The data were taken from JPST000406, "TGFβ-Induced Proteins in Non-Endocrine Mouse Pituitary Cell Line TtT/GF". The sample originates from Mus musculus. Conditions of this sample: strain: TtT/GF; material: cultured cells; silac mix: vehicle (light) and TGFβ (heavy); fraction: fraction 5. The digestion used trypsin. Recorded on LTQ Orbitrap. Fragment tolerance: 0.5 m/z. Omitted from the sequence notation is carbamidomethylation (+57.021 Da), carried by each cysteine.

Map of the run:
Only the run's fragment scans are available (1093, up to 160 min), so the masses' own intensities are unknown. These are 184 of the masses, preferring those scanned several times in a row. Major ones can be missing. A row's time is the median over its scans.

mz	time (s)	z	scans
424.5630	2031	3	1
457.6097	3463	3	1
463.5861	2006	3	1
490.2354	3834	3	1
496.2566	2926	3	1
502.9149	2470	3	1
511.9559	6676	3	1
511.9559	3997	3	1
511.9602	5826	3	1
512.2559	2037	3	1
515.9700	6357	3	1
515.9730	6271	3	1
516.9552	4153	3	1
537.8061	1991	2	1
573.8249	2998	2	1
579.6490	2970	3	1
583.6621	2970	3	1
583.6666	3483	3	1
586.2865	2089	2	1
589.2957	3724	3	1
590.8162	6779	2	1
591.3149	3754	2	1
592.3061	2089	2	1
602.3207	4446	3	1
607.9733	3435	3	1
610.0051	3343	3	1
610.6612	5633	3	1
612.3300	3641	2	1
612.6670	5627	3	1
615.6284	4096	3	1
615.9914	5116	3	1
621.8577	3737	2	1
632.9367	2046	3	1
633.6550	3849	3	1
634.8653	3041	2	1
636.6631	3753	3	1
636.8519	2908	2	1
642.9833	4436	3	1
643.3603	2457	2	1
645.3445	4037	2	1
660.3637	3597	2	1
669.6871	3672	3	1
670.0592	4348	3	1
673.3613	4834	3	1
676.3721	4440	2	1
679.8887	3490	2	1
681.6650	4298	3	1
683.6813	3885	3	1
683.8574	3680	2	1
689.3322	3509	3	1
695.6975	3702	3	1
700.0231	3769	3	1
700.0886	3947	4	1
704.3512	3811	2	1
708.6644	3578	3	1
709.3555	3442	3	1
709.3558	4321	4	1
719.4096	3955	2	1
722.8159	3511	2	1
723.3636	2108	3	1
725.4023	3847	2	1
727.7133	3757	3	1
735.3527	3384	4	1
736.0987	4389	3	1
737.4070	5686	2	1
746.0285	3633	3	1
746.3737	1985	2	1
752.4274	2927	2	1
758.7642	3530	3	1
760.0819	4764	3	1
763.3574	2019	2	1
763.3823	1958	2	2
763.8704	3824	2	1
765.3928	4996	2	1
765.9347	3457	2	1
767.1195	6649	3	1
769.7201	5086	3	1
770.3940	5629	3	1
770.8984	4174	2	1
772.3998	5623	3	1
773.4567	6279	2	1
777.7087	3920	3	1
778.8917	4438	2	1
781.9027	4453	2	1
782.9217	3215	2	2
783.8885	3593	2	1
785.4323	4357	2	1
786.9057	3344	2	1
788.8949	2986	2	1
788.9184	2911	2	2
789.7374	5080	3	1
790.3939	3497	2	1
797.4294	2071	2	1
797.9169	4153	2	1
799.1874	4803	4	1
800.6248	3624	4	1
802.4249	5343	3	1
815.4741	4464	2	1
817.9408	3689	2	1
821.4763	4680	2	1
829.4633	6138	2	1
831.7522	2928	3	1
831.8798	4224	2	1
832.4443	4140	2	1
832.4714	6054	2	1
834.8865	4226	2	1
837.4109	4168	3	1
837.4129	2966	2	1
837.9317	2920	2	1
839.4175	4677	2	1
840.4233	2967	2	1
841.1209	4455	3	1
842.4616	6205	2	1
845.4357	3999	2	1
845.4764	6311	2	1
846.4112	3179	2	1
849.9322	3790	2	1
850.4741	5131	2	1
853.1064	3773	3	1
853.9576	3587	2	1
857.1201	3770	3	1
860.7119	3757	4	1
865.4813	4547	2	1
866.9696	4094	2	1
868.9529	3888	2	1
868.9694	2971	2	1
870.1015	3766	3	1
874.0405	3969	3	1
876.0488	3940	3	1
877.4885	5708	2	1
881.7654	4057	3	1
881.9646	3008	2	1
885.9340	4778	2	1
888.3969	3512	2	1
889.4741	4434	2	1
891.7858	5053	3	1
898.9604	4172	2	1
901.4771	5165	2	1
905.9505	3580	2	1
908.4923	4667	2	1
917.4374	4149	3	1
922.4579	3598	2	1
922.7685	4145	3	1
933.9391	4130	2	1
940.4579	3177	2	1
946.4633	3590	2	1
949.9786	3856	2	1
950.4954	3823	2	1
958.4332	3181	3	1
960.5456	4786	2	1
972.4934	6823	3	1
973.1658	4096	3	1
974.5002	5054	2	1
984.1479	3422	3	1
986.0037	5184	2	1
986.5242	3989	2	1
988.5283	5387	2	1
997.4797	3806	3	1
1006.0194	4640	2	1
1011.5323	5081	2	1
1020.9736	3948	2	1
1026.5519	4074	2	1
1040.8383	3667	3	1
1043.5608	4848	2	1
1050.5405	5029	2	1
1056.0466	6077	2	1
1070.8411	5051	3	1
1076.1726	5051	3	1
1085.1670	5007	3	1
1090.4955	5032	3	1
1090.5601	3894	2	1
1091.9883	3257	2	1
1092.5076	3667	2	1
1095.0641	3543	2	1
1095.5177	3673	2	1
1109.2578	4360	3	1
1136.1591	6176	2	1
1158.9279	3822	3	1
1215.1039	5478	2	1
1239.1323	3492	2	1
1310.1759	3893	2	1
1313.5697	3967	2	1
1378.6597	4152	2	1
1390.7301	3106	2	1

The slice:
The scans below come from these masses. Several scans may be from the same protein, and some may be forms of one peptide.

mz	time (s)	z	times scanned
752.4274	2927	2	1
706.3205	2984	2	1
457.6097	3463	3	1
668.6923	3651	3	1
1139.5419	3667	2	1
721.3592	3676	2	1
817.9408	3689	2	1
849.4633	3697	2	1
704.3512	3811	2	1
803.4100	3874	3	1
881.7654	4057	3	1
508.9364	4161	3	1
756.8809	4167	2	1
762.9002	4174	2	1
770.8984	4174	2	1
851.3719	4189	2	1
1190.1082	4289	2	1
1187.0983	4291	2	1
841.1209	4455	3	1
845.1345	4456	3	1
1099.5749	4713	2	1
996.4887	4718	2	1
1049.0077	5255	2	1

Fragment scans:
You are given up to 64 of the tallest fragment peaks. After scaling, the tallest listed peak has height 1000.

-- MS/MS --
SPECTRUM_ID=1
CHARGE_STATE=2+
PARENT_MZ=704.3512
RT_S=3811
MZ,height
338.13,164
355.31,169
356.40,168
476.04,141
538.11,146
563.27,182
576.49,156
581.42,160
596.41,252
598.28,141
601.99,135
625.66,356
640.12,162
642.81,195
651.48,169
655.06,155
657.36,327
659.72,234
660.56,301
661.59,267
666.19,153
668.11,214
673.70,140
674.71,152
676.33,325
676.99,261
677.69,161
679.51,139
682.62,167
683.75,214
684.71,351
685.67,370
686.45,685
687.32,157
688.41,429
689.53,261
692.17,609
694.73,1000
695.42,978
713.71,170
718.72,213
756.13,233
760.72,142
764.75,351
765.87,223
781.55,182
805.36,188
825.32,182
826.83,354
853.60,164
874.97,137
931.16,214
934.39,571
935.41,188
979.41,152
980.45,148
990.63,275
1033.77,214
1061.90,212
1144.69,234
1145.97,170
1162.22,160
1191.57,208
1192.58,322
Peak labels:
657.36	y5
990.63	y8 +YIG
1192.58	y10 +MA
581.42	b5
563.27	b5-H2O
676.33	b6-H2O
695.42	precursor-H2O^2
Peptide candidates:
- NTMAYIGFVEEK[Label:13C(6)] (prob. 0.95)

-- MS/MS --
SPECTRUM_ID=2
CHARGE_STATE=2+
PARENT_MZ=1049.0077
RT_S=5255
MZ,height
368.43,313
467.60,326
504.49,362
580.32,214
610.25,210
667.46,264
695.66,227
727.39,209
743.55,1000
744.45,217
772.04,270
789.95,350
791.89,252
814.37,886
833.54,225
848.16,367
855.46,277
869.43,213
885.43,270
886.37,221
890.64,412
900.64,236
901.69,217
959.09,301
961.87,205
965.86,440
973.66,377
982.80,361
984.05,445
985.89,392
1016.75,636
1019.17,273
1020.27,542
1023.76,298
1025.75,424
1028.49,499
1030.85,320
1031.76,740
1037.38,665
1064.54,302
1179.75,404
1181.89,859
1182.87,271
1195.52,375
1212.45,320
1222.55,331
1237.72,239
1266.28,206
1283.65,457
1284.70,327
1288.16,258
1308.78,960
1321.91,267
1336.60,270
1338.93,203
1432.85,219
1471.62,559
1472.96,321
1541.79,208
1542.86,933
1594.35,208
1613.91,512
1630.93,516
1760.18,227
Peak labels:
580.32	y5
743.55	y6 +Y
885.43	y8 +AA
1016.75	y9 +M
1179.75	y10 +Y
1308.78	y11 +E
1542.86	y13 +AY
772.04	y13^2
1613.91	y14 +A
1283.65	b12
1630.93	b15 +AYI
900.64	b9-H2O
744.45	y6 M+1
1284.70	b12 M+1
Peptide candidates:
- VNAQAAAYEYMAAYIENAK[Label:13C(6)] (prob. 0.99)

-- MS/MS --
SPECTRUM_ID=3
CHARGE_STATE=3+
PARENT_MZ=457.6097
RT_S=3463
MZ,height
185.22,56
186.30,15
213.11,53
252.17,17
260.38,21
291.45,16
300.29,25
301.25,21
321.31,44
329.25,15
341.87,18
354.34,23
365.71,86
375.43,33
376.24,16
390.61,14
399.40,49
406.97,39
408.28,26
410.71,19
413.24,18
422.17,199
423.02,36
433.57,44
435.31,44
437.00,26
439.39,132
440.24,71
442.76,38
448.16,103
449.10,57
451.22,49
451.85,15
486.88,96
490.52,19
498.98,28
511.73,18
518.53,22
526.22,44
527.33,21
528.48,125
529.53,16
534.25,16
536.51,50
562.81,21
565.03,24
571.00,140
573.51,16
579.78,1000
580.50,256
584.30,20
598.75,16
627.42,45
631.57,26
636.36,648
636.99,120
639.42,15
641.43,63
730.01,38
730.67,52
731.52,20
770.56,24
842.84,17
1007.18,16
Peak labels:
300.29	y2 +FK[Label:13C(6)]
399.40	y3 +V
528.48	y4 +E
641.43	y5 +L
321.31	y5^2
770.56	y6 +E
498.98	y8^2 +PE
579.78	y9^2 +R[Label:13C(6)]
636.36	y10^2 +L
375.43	b3 +VLR[Label:13C(6)]
730.67	b6 +PEE
365.71	b6^2
422.17	b7^2 +L
486.88	b8^2 +E
536.51	b9^2 +V
571.00	y9-H2O^2
185.22	a2
529.53	y4 M+1
731.52	b6 M+1
Peptide candidates:
- VLR[Label:13C(6)]PEELEVFK[Label:13C(6)] (prob. 0.99)

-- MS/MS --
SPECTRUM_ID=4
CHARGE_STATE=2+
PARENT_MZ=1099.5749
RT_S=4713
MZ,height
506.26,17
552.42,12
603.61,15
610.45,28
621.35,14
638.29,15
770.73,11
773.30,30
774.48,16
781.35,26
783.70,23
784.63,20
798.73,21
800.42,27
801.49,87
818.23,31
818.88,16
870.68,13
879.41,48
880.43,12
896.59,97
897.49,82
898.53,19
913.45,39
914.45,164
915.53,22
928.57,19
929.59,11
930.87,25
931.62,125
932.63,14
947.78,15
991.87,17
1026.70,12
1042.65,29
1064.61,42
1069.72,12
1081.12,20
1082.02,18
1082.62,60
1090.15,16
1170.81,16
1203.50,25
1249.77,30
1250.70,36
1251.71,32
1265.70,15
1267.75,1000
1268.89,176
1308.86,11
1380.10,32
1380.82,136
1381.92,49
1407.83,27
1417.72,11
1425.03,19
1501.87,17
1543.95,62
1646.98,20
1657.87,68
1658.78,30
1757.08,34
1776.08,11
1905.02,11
Peak labels:
552.42	y4
928.57	y7 +M[Oxidation]TQ
1042.65	y8 +N
1267.75	y10 +PQ
1380.82	y11 +L
1543.95	y12 +Y
1657.87	y13 +N
1757.08	y14 +V
931.62	b8
1646.98	b14
1905.02	b16 +EE
1249.77	y10-H2O
1250.70	y10-NH3
800.42	b7-H2O
801.49	b7-NH3
914.45	b8-NH3
915.53	b8-NH3 M+1
929.59	y7 M+1
932.63	b8 M+1
1251.71	y10-NH3 M+1
1268.89	y10 M+1
1381.92	y11 M+1
1658.78	y13 M+1
Peptide candidates:
- TNLIVNYLPQNM[Oxidation]TQEELR[Label:13C(6)] (prob. 0.90)

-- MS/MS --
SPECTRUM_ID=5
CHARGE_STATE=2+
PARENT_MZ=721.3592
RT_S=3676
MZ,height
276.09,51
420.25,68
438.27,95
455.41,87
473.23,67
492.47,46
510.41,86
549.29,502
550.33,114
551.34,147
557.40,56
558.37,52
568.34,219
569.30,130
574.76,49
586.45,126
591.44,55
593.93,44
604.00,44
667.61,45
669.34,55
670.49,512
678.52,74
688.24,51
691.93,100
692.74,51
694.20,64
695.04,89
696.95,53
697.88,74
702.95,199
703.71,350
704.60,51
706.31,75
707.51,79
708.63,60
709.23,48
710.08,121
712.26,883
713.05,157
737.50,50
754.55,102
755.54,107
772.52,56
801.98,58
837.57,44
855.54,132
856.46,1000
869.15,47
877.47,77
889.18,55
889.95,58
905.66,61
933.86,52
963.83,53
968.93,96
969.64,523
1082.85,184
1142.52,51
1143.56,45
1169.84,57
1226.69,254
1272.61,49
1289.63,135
Peak labels:
510.41	y4
670.49	y5 +C
856.46	y6 +W
969.64	y7 +L
1082.85	y8 +L
1169.84	y9 +S
1226.69	y10 +G
473.23	b5
586.45	b6 +L
772.52	b7 +W
1289.63	b11
492.47	y4-H2O
455.41	b5-H2O
568.34	b6-H2O
754.55	b7-H2O
755.54	b7-NH3
1272.61	b11-NH3
712.26	precursor-H2O^2
Peptide candidates:
- TNGSLLWCEVEK[Label:13C(6)] (prob. 0.99)

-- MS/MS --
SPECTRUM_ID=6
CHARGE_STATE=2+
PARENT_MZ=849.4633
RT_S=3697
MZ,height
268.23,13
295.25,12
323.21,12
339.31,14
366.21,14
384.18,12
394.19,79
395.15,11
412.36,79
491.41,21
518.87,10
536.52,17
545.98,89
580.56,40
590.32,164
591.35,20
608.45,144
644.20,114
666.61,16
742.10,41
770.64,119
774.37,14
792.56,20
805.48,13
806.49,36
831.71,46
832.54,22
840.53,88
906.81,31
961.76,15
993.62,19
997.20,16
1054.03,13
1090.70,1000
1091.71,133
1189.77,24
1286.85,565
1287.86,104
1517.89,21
Peak labels:
536.52	y4
906.81	y8
1090.70	y10 +PS
545.98	y10^2
1189.77	y11 +V
1286.85	y12 +P
644.20	y12^2
742.10	y14^2 +PV
770.64	y15^2 +G
412.36	b5
608.45	b7 +PV
792.56	b9 +PS
1517.89	b16
295.25	b4-H2O
394.19	b5-H2O
491.41	b6-H2O
590.32	b7-H2O
580.56	a7
840.53	precursor-H2O^2
395.15	b5-H2O M+1
591.35	b7-H2O M+1
1091.71	y10 M+1
1287.86	y12 M+1
Peptide candidates:
- ASGPVPVPSGPSEELLR[Label:13C(6)] (prob. 0.99)

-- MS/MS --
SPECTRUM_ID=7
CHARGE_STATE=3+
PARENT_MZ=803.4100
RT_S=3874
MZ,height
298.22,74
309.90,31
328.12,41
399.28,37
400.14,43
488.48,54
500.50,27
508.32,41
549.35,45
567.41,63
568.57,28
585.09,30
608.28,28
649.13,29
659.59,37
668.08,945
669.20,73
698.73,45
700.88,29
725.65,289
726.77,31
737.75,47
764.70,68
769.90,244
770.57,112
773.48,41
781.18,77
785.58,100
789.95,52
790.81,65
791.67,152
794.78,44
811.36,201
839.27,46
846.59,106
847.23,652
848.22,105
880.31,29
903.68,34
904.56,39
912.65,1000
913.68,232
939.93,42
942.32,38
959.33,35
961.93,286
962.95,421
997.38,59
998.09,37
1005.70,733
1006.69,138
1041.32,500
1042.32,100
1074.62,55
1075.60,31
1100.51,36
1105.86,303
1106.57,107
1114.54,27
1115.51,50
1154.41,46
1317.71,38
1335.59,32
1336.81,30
Peak labels:
488.48	y4
668.08	y11^2
725.65	y12^2 +D
789.95	y13^2 +E
847.23	y14^2 +N
912.65	y15^2 +M
961.93	y16^2 +V
1005.70	y17^2 +S
1041.32	y18^2 +A
1105.86	y19^2 +E
769.90	y20^3 +P
328.12	b3 +TPE
399.28	b4 +A
959.33	b9
1074.62	b10 +D
1114.54	b20^2
1106.57	y9-H2O
1075.60	b10 M+1
Peptide candidates:
- TPEASVMNEDPISNLCR[Label:13C(6)]PPLR[Label:13C(6)] (prob. 0.99)

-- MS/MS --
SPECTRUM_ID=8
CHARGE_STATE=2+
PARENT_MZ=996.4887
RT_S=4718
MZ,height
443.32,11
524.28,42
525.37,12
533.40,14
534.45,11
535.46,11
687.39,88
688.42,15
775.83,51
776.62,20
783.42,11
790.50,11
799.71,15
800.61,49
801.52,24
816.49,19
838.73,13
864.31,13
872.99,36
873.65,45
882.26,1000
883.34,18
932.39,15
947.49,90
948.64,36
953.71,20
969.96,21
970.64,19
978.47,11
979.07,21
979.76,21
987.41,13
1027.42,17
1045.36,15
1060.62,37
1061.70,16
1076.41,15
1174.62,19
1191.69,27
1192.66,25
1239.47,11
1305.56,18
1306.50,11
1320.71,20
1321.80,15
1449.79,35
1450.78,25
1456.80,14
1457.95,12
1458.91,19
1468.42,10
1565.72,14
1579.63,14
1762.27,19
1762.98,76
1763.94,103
Peak labels:
524.28	y4
687.39	y5 +Y
800.61	y6 +I
947.49	y7 +F
1060.62	y8 +L
1191.69	y9 +M
1449.79	y11 +EE
1762.98	y14 +PTD
882.26	y14^2
872.99	y14-H2O^2
688.42	y5 M+1
948.64	y7 M+1
1061.70	y8 M+1
1763.94	y14 M+1
Peptide candidates:
- TQPTDEEMLFIYSHFK[Label:13C(6)] (prob. 0.90)

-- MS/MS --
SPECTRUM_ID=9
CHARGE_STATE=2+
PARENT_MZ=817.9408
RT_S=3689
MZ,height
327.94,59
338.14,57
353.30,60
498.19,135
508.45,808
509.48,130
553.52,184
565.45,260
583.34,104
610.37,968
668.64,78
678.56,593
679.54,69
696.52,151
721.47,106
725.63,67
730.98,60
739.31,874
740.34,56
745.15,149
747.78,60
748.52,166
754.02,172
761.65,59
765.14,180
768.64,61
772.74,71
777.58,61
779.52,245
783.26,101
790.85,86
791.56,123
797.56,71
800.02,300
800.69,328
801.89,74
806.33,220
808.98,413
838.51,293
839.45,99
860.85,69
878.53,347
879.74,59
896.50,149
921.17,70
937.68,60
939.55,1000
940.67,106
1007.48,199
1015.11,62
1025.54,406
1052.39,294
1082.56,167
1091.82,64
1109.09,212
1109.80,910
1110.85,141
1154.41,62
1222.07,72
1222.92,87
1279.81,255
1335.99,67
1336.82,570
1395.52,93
Peak labels:
553.52	y5
610.37	y6 +G
739.31	y7 +E
838.51	y8 +V
939.55	y9 +T
1052.39	y10 +I
1109.80	y11 +G
1222.92	y12 +L
1279.81	y13 +G
1336.82	y14 +G
725.63	y15^2 +I
754.02	y16^2 +G
583.34	b8
696.52	b9 +I
797.56	b10 +T
896.50	b11 +V
1025.54	b12 +E
1082.56	b13 +G
721.47	y7-H2O
1091.82	y11-H2O
745.15	y16-H2O^2
338.14	b5-H2O
508.45	b7-H2O
565.45	b8-H2O
678.56	b9-H2O
779.52	b10-H2O
878.53	b11-H2O
1007.48	b12-H2O
808.98	precursor-H2O^2
509.48	b7-H2O M+1
679.54	b9-H2O M+1
740.34	y7 M+1
839.45	y8 M+1
940.67	y9 M+1
1110.85	y11 M+1
Peptide candidates:
- GAGIGGLGITVEGPSESK[Label:13C(6)] (prob. 0.99)

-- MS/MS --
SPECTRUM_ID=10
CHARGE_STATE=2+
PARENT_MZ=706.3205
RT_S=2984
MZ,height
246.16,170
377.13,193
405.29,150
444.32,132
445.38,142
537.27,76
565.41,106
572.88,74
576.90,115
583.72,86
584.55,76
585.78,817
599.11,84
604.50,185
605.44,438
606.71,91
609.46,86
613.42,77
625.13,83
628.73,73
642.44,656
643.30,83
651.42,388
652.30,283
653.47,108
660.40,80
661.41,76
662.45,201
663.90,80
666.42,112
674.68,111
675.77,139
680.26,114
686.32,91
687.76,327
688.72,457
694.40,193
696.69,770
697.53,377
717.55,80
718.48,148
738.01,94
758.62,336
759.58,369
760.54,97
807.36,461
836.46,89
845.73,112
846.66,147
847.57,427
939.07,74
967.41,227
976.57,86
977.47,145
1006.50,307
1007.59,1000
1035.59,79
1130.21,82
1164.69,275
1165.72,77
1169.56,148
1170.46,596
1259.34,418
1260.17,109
Peak labels:
445.38	y3 +YEK[Label:13C(6)]
605.44	y4 +C
718.48	y5 +L
847.57	y6 +E
1007.59	y7 +C
1170.46	y8 +Y
585.78	y8^2
642.44	y9^2 +L
405.29	b4
565.41	b5 +C
694.40	b6 +E
807.36	b7 +L
967.41	b8 +C
1259.34	b10 +YE
537.27	a5
1260.17	b10 M+1
Peptide candidates:
- GALYCELCYEK[Label:13C(6)] (prob. 0.99)

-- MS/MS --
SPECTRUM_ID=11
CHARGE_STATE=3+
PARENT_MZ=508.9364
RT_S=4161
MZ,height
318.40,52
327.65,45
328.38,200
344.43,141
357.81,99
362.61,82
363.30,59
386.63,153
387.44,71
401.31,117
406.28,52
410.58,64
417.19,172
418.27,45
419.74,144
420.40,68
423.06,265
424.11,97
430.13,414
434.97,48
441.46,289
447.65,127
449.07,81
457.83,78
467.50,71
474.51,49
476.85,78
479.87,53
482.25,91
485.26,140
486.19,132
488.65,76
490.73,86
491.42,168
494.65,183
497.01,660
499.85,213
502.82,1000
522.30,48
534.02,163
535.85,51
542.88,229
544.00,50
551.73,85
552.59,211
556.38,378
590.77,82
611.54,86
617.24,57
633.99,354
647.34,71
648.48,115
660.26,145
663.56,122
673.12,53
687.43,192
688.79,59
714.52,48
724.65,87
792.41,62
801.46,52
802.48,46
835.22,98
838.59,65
Peak labels:
328.38	y2 +FR[Label:13C(6)]
441.46	y3 +L
556.38	y4 +D
687.43	y5 +M
344.43	y5^2
801.46	y6 +N
401.31	y6^2
457.83	y7^2 +L
482.25	b4
611.54	b5 +E
724.65	b6 +L
838.59	b7 +N
419.74	b7^2
542.88	b9^2 +MD
673.12	b11^2 +LF
534.02	b9-H2O^2
Peptide candidates:
- AK[Label:13C(6)]FEELNMDLFR[Label:13C(6)] (prob. 0.99)

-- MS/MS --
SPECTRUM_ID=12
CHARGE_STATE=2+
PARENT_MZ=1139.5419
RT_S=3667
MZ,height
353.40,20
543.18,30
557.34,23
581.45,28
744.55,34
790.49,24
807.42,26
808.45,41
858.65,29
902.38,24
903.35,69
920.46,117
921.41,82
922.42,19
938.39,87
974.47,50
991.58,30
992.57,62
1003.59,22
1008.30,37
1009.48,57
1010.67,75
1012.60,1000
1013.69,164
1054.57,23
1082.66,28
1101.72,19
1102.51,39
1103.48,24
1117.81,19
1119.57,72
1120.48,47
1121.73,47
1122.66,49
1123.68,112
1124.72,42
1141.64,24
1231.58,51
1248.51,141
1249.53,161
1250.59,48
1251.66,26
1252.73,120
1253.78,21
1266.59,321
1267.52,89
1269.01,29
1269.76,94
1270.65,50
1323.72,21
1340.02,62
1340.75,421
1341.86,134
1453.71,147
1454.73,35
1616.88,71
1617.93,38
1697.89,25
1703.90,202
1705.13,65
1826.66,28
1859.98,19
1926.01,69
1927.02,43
Peak labels:
353.40	y3 +SIK[Label:13C(6)]
581.45	y5 +EV
744.55	y6 +Y
858.65	y7 +N
1012.60	y9 +PG
1141.64	y10 +E
1269.76	y11 +Q
1340.75	y12 +A
1453.71	y13 +I
1616.88	y14 +Y
1703.90	y15 +S
1859.98	y17 +GV
1010.67	y18^2 +C
1082.66	y20^2 +GS
938.39	b9
1009.48	b10 +A
1266.59	b12 +QE
1697.89	b16
1926.01	b18 +EV
1123.68	y10-H2O
1252.73	y11-NH3
1323.72	y12-NH3
557.34	b6-H2O
807.42	b8-H2O
808.45	b8-NH3
920.46	b9-H2O
991.58	b10-H2O
992.57	b10-NH3
1119.57	b11-H2O
1248.51	b12-H2O
1249.53	b12-NH3
1013.69	y9 M+1
1124.72	y10-H2O M+1
1250.59	b12-NH3 M+1
1253.78	y11-NH3 M+1
1267.52	b12 M+1
1270.65	y11 M+1
1341.86	y12 M+1
1454.73	y13 M+1
1617.93	y14 M+1
1927.02	b18 M+1
Peptide candidates:
- NGSCGVSYIAQEPGNYEVSIK[Label:13C(6)] (prob. 0.99)

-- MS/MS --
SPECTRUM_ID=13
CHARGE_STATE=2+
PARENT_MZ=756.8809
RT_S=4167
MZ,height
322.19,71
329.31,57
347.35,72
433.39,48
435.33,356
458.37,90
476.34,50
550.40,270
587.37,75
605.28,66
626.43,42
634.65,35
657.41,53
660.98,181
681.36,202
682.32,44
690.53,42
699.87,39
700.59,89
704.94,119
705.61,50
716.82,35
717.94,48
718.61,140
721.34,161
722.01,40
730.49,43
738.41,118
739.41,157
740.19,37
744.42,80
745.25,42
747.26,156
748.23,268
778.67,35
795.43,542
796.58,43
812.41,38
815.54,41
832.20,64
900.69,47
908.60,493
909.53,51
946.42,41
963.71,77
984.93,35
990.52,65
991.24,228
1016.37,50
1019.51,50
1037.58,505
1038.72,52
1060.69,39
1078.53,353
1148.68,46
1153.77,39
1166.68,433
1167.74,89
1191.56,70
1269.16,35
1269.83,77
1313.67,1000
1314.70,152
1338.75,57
Peak labels:
322.19	y2 +FR
435.33	y3 +L
550.40	y4 +D
681.36	y5 +M
795.43	y6 +N
908.60	y7 +L
1037.58	y8 +E
1166.68	y9 +E
1313.67	y10 +F
657.41	y10^2
721.34	y11^2 +K
347.35	b3 +AKF
476.34	b4 +E
605.28	b5 +E
718.61	b6 +L
1078.53	b9 +NMD
1191.56	b10 +L
1338.75	b11 +F
1019.51	y8-H2O
1148.68	y9-H2O
329.31	b3-H2O
458.37	b4-H2O
587.37	b5-H2O
815.54	b7-NH3
946.42	b8-NH3
660.98	b11-H2O^2
690.53	a6
748.23	precursor-H2O^2
682.32	y5 M+1
796.58	y6 M+1
909.53	y7 M+1
1038.72	y8 M+1
1167.74	y9 M+1
1314.70	y10 M+1
Peptide candidates:
- AKFEELNMDLFR (prob. 0.99)

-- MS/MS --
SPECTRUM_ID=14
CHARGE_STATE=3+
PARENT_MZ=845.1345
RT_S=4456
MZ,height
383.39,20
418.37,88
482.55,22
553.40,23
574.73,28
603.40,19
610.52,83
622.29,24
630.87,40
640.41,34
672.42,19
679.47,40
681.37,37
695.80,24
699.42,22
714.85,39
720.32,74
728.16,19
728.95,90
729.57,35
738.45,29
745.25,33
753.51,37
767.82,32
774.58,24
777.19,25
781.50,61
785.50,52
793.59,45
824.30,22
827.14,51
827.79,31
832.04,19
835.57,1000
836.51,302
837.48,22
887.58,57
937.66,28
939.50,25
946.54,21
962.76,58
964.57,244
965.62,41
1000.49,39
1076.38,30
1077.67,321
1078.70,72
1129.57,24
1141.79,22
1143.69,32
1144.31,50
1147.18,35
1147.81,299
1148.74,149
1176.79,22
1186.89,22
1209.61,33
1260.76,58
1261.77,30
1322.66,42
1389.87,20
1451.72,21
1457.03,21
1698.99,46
Peak labels:
553.40	y5
610.52	y6 +G
681.37	y7 +A
738.45	y8 +G
835.57	y9 +P
418.37	y9^2
964.57	y10 +E
1077.67	y11 +L
1176.79	y12 +V
1143.69	y23^2
887.58	b8
1186.89	b11 +ISV
679.47	b13^2 +GN
1457.03	b14 +V
728.95	b14^2
785.50	b15^2 +L
1698.99	b16 +E
962.76	b19^2 +PGA
1076.38	b22^2 +GAV
1141.79	b23^2 +M
946.54	y10-H2O
836.51	y9 M+1
965.62	y10 M+1
1078.70	y11 M+1
Peptide candidates:
- LK[Label:13C(6)]PEQLGDISVGNVLEPGAGAVMAR[Label:13C(6)] (prob. 0.99)

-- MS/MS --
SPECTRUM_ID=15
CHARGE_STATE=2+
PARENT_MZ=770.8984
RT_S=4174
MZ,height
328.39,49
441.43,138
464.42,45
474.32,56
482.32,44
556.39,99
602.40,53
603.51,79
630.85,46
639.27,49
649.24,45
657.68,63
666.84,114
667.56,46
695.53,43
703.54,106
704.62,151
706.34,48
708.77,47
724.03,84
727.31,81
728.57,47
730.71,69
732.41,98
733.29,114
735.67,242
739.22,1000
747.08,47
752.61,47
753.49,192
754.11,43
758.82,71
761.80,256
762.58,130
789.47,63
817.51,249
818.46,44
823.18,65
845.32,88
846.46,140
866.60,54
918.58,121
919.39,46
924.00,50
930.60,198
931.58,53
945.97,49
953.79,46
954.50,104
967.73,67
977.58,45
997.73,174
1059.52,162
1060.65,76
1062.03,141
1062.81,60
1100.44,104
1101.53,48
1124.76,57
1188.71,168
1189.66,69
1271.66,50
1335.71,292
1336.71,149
Against scan 11, this peptide measures about 15.99 Da heavier. Recurring here: scan 11's b4, y2, y3 and y4. Moved by the same mass: that scan's y5 to 703.54, y6 to 817.51.
Peak labels:
328.39	y2 +FR[Label:13C(6)]
441.43	y3 +L
556.39	y4 +D
703.54	y5 +M[Oxidation]
817.51	y6 +N
930.60	y7 +L
1059.52	y8 +E
1188.71	y9 +E
1335.71	y10 +F
735.67	y11^2 +K[Label:13C(6)]
482.32	b4
464.42	b4-H2O
761.80	precursor-H2O^2
818.46	y6 M+1
931.58	y7 M+1
1060.65	y8 M+1
1189.66	y9 M+1
1336.71	y10 M+1
Peptide candidates:
- AK[Label:13C(6)]FEELNM[Oxidation]DLFR[Label:13C(6)] (prob. 0.99)

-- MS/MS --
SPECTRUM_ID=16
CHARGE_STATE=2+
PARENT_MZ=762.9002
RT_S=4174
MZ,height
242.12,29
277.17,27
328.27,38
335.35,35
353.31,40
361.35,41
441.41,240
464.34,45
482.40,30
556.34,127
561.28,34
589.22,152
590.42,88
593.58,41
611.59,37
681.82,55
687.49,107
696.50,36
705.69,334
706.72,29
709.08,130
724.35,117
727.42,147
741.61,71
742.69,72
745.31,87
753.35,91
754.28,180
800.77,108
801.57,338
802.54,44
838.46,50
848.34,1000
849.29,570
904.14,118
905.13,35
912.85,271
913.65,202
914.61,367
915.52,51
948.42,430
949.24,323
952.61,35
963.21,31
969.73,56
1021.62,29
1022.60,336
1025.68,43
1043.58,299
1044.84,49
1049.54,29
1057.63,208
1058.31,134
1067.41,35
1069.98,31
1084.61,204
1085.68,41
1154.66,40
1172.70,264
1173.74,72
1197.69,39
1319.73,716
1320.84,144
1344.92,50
Same neutral mass as scan 11, in a different charge state and at about the same time. Recurring here: that scan's b4, b6, b7, y2, y3, y4, y5 and y6.
Peak labels:
328.27	y2 +FR[Label:13C(6)]
441.41	y3 +L
556.34	y4 +D
687.49	y5 +M
801.57	y6 +N
914.61	y7 +L
1043.58	y8 +E
1172.70	y9 +E
1319.73	y10 +F
727.42	y11^2 +K[Label:13C(6)]
353.31	b3 +AK[Label:13C(6)]F
482.40	b4 +E
724.35	b6 +EL
838.46	b7 +N
1084.61	b9 +MD
1197.69	b10 +L
1025.68	y8-H2O
1154.66	y9-H2O
335.35	b3-H2O
464.34	b4-H2O
952.61	b8-NH3
696.50	a6
754.28	precursor-H2O^2
802.54	y6 M+1
915.52	y7 M+1
1085.68	b9 M+1
1173.74	y9 M+1
1320.84	y10 M+1
Peptide candidates:
- AK[Label:13C(6)]FEELNMDLFR[Label:13C(6)] (prob. 0.99)

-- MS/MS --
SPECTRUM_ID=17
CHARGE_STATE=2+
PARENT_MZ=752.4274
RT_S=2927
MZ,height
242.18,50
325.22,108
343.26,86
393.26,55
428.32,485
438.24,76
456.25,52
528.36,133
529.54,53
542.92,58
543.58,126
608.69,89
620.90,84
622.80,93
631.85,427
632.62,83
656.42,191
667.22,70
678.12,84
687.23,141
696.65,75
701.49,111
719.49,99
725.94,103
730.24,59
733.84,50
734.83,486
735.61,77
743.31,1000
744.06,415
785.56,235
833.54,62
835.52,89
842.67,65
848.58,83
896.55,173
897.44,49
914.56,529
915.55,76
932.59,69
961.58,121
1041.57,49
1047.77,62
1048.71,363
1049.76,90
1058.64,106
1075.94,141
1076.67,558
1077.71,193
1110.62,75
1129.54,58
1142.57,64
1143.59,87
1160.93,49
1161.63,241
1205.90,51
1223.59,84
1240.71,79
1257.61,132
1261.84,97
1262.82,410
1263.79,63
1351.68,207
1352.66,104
Peak labels:
428.32	y3 +FQK[Label:13C(6)]
543.58	y4 +D
656.42	y5 +L
785.56	y6 +E
393.26	y6^2
914.56	y7 +E
1048.71	y8 +K[Label:13C(6)]
1161.63	y9 +L
1262.82	y10 +T
631.85	y10^2
242.18	b2 +LQ
343.26	b3 +T
456.25	b4 +L
719.49	b6 +K[Label:13C(6)]E
848.58	b7 +E
961.58	b8 +L
1076.67	b9 +D
1223.59	b10 +F
1351.68	b11 +Q
896.55	y7-H2O
325.22	b3-H2O
438.24	b4-H2O
701.49	b6-H2O
1058.64	b9-H2O
1205.90	b10-H2O
743.31	precursor-H2O^2
915.55	y7 M+1
1049.76	y8 M+1
1077.71	b9 M+1
1263.79	y10 M+1
1352.66	b11 M+1
Peptide candidates:
- LQTLK[Label:13C(6)]EELDFQK[Label:13C(6)] (prob. 0.99)

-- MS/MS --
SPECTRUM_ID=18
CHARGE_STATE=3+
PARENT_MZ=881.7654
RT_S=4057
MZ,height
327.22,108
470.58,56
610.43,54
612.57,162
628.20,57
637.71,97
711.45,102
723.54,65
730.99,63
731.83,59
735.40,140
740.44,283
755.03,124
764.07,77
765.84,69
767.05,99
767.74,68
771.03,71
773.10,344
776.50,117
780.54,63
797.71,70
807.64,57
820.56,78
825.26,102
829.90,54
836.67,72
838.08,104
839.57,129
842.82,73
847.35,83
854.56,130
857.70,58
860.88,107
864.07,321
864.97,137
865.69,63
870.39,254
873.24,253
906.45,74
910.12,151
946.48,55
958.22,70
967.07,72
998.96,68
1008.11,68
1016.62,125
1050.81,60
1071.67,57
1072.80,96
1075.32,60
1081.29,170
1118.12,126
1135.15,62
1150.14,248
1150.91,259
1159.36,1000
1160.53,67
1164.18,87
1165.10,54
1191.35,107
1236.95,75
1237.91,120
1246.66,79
Peak labels:
327.22	y3 +SSK[Label:13C(6)]
612.57	y6 +EGV
711.45	y7 +V
825.26	y8 +N
740.44	y13^2
797.71	y15^2 +GG
854.56	y16^2 +N
764.07	b14^2
910.12	b16^2 +EY
967.07	b17^2 +N
1016.62	b18^2 +V
1081.29	b19^2 +E
1159.36	b21^2 +GV
755.03	b14-H2O^2
1150.14	b21-H2O^2
Peptide candidates:
- HVWLGETINGGSQFEYNVEGVSSK[Label:13C(6)] (prob. 0.80)

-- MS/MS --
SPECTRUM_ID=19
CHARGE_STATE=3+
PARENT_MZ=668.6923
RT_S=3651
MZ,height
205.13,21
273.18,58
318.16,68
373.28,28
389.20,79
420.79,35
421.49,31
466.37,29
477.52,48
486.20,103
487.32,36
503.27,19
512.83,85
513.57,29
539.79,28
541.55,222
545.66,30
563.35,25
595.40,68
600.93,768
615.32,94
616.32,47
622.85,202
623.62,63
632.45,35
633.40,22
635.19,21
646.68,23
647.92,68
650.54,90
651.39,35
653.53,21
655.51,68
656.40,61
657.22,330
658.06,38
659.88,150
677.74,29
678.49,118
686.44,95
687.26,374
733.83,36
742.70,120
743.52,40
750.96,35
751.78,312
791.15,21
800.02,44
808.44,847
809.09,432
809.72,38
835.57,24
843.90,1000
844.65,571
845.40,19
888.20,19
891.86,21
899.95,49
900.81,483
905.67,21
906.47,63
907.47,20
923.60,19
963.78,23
Peak labels:
466.37	y4
678.49	y6 +PD
512.83	y9^2 +ALR[Label:13C(6)]
541.55	y10^2 +G
622.85	y11^2 +Y
687.26	y12^2 +Q
751.78	y13^2 +E
808.44	y14^2 +N
843.90	y15^2 +A
900.81	y16^2 +L
600.93	y16^3
205.13	b2 +GF
318.16	b3 +L
389.20	b4 +A
503.27	b5 +N
632.45	b6 +E
486.20	b5-NH3
615.32	b6-NH3
742.70	y13-H2O^2 or y13-NH3^2
487.32	b5-NH3 M+1
616.32	b6-NH3 M+1
Peptide candidates:
- GFLANEQYGALR[Label:13C(6)]PDLAEK[Label:13C(6)] (prob. 0.99)

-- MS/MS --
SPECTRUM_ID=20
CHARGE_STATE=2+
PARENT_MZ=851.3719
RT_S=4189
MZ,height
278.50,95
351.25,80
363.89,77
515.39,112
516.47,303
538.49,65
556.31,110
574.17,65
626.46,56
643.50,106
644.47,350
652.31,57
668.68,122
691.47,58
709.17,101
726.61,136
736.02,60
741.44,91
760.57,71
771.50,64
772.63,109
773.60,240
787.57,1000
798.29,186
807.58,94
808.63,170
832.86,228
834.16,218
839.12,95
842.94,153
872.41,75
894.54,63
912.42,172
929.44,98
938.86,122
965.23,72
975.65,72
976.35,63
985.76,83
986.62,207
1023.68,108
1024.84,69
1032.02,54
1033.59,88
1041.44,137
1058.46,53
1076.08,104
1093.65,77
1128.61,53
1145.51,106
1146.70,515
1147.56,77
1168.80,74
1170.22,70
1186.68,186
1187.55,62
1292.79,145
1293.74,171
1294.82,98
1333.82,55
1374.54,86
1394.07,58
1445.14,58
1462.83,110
Peak labels:
516.47	y4
644.47	y6 +GA
773.60	y7 +E
986.62	y9 +NV
1146.70	y10 +C
574.17	y10^2
1293.74	y11 +F
741.44	y13^2 +GM
556.31	b5
929.44	b8 +CNV
1058.46	b9 +E
1186.68	b11 +GA
1333.82	b12 +F
1462.83	b13 +E
626.46	y6-H2O
1128.61	y10-H2O
538.49	b5-H2O
912.42	b8-NH3
1147.56	y10 M+1
1187.55	b11 M+1
1294.82	y11 M+1
Peptide candidates:
- YGGMFCNVEGAFESK[Label:13C(6)] (prob. 0.99)

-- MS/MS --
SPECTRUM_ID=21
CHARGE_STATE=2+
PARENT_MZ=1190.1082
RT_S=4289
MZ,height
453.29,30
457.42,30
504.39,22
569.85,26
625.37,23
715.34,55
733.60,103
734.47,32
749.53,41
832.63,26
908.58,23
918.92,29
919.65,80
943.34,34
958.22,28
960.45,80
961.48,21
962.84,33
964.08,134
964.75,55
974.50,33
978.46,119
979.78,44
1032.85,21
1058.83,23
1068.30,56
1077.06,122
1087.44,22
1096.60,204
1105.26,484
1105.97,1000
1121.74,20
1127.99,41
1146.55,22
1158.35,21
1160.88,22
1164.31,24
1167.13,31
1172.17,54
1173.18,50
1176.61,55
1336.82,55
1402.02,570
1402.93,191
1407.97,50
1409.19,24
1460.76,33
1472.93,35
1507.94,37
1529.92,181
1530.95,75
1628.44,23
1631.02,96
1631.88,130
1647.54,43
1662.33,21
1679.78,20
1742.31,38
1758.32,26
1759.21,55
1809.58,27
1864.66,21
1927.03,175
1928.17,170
Peak labels:
457.42	y3 +FER[Label:13C(6)]
733.60	y5 +YL
919.65	y7 +GE
1032.85	y8 +L
1176.61	y10 +GS
1402.02	y12 +PQ
1472.93	y13 +A
1529.92	y14 +G
1631.02	y15 +T
1759.21	y16 +Q
1927.03	y18 +PA
964.08	y18^2
1105.26	y21^2 +GPQ
453.29	b5
749.53	b8 +PAQ
978.46	b11 +TGA
1460.76	b16
832.63	b9-H2O
960.45	b11-H2O
1058.83	b12-NH3
734.47	y5 M+1
961.48	b11-H2O M+1
1402.93	y12 M+1
1530.95	y14 M+1
1928.17	y18 M+1
Peptide candidates:
- VAGPQPAQTGAPQGSLGEYLFER[Label:13C(6)] (prob. 0.99)

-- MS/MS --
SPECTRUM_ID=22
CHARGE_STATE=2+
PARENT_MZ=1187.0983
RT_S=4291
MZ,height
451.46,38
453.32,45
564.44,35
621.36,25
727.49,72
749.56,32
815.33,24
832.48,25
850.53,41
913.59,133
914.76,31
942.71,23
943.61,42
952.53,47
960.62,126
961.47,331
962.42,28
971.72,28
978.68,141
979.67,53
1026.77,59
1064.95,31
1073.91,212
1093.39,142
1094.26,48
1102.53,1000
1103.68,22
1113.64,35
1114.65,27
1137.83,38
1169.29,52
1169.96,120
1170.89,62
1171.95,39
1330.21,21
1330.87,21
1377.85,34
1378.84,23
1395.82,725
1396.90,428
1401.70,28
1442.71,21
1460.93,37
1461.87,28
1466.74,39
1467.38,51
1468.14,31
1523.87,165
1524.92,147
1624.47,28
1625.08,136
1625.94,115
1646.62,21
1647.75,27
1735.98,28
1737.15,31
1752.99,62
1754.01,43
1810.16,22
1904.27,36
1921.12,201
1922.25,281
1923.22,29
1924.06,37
Against scan 21, the neutral mass is about 6.02 Da lighter. Shared peaks include that scan's b5, b8, b11 and b16. Moved by the same mass: that scan's y3 to 451.46, y5 to 727.49, y7 to 913.59, y8 to 1026.77, y12 to 1395.82.
Peak labels:
451.46	y3 +FER
564.44	y4 +L
727.49	y5 +Y
913.59	y7 +GE
1026.77	y8 +L
1113.64	y9 +S
1395.82	y12 +PQG
1466.74	y13 +A
1523.87	y14 +G
1625.08	y15 +T
1752.99	y16 +Q
1921.12	y18 +PA
961.47	y18^2
1073.91	y20^2 +PQ
1102.53	y21^2 +G
1137.83	y22^2 +A
453.32	b5
621.36	b7 +PA
749.56	b8 +Q
850.53	b9 +T
978.68	b11 +GA
1460.93	b16
1810.16	b19 +GEY
1377.85	y12-H2O
1735.98	y16-NH3
1093.39	y21-H2O^2
832.48	b9-H2O
960.62	b11-H2O
1330.87	b15-NH3
914.76	y7 M+1
979.67	b11 M+1
1114.65	y9 M+1
1396.90	y12 M+1
1461.87	b16 M+1
1524.92	y14 M+1
1625.94	y15 M+1
1737.15	y16-NH3 M+1
1754.01	y16 M+1
1922.25	y18 M+1
Peptide candidates:
- VAGPQPAQTGAPQGSLGEYLFER (prob. 0.99)

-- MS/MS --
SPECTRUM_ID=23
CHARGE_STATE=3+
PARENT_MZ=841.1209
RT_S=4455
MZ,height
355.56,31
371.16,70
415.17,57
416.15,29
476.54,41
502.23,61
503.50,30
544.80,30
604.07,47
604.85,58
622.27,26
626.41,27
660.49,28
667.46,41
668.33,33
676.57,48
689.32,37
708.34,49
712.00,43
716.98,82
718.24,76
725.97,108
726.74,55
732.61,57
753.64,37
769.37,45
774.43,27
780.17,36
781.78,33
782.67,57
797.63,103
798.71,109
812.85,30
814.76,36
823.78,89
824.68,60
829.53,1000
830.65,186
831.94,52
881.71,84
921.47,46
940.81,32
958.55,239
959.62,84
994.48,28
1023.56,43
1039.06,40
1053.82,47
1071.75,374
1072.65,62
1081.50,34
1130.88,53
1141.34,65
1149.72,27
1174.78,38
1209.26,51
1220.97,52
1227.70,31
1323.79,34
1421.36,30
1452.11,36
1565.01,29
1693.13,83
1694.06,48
Peak labels:
476.54	y4
732.61	y8
829.53	y9 +P
958.55	y10 +E
1071.75	y11 +L
355.56	b6^2
881.71	b8 +GD
676.57	b13^2
725.97	b14^2 +V
782.67	b15^2 +L
1693.13	b16 +E
797.63	y24-H2O^3
716.98	b14-H2O^2
830.65	y9 M+1
1072.65	y11 M+1
1694.06	b16 M+1
Peptide candidates:
- LKPEQLGDISVGNVLEPGAGAVMAR (prob. 0.99)

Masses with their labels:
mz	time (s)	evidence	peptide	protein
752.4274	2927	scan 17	LQTLK[Label:13C(6)]EELDFQK[Label:13C(6)]	Lmna
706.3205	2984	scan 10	GALYCELCYEK[Label:13C(6)]	Pdlim5
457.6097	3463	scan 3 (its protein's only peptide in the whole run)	VLR[Label:13C(6)]PEELEVFK[Label:13C(6)]	Mthfd2 (rests on one peptide)
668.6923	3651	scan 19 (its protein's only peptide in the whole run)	GFLANEQYGALR[Label:13C(6)]PDLAEK[Label:13C(6)]	Nt5c (rests on one peptide)
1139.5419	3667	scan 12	NGSCGVSYIAQEPGNYEVSIK[Label:13C(6)]	Flnb
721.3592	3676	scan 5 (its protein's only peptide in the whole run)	TNGSLLWCEVEK[Label:13C(6)]	Ascc3 (rests on one peptide)
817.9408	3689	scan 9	GAGIGGLGITVEGPSESK[Label:13C(6)]	Flnb
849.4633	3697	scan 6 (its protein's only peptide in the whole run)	ASGPVPVPSGPSEELLR[Label:13C(6)]	Emilin1 (rests on one peptide)
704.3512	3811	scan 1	NTMAYIGFVEEK[Label:13C(6)]	Pdlim5
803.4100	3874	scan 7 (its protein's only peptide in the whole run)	TPEASVMNEDPISNLCR[Label:13C(6)]PPLR[Label:13C(6)]	Tor1aip1 (rests on one peptide)
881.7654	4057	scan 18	HVWLGETINGGSQFEYNVEGVSSK[Label:13C(6)] (uncertain)	Col1a2, if the peptide is right
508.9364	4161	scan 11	AK[Label:13C(6)]FEELNMDLFR[Label:13C(6)]	Hspa5
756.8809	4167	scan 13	AKFEELNMDLFR	Hspa5
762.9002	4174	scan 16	AK[Label:13C(6)]FEELNMDLFR[Label:13C(6)]	Hspa5
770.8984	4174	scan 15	AK[Label:13C(6)]FEELNM[Oxidation]DLFR[Label:13C(6)]	Hspa5
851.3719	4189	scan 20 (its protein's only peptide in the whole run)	YGGMFCNVEGAFESK[Label:13C(6)]	Dpysl3 (rests on one peptide)
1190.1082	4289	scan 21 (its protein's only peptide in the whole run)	VAGPQPAQTGAPQGSLGEYLFER[Label:13C(6)]	Ftl1 (rests on one peptide)
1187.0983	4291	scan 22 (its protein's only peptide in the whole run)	VAGPQPAQTGAPQGSLGEYLFER	Ftl1 (rests on one peptide)
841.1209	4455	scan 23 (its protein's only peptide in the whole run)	LKPEQLGDISVGNVLEPGAGAVMAR	Acaa1a (rests on one peptide)
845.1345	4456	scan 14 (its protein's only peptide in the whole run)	LK[Label:13C(6)]PEQLGDISVGNVLEPGAGAVMAR[Label:13C(6)]	Acaa1a (rests on one peptide)
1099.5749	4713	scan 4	TNLIVNYLPQNM[Oxidation]TQEELR[Label:13C(6)]	Elavl1
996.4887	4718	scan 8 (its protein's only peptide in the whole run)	TQPTDEEMLFIYSHFK[Label:13C(6)]	Dbi (rests on one peptide)
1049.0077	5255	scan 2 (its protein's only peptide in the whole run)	VNAQAAAYEYMAAYIENAK[Label:13C(6)]	Cops5 (rests on one peptide)

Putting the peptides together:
- Scans 1 and 10: 2 peptides of PDZ and LIM domain protein 5 (Pdlim5, Q8CI51). These scans cover residues 446-468 of its 591 residues.
- Scans 9 and 12: 2 peptides of Filamin-B (Flnb, Q80X90). These scans cover residues 1355-1372 and 2245-2265 of its 2602 residues.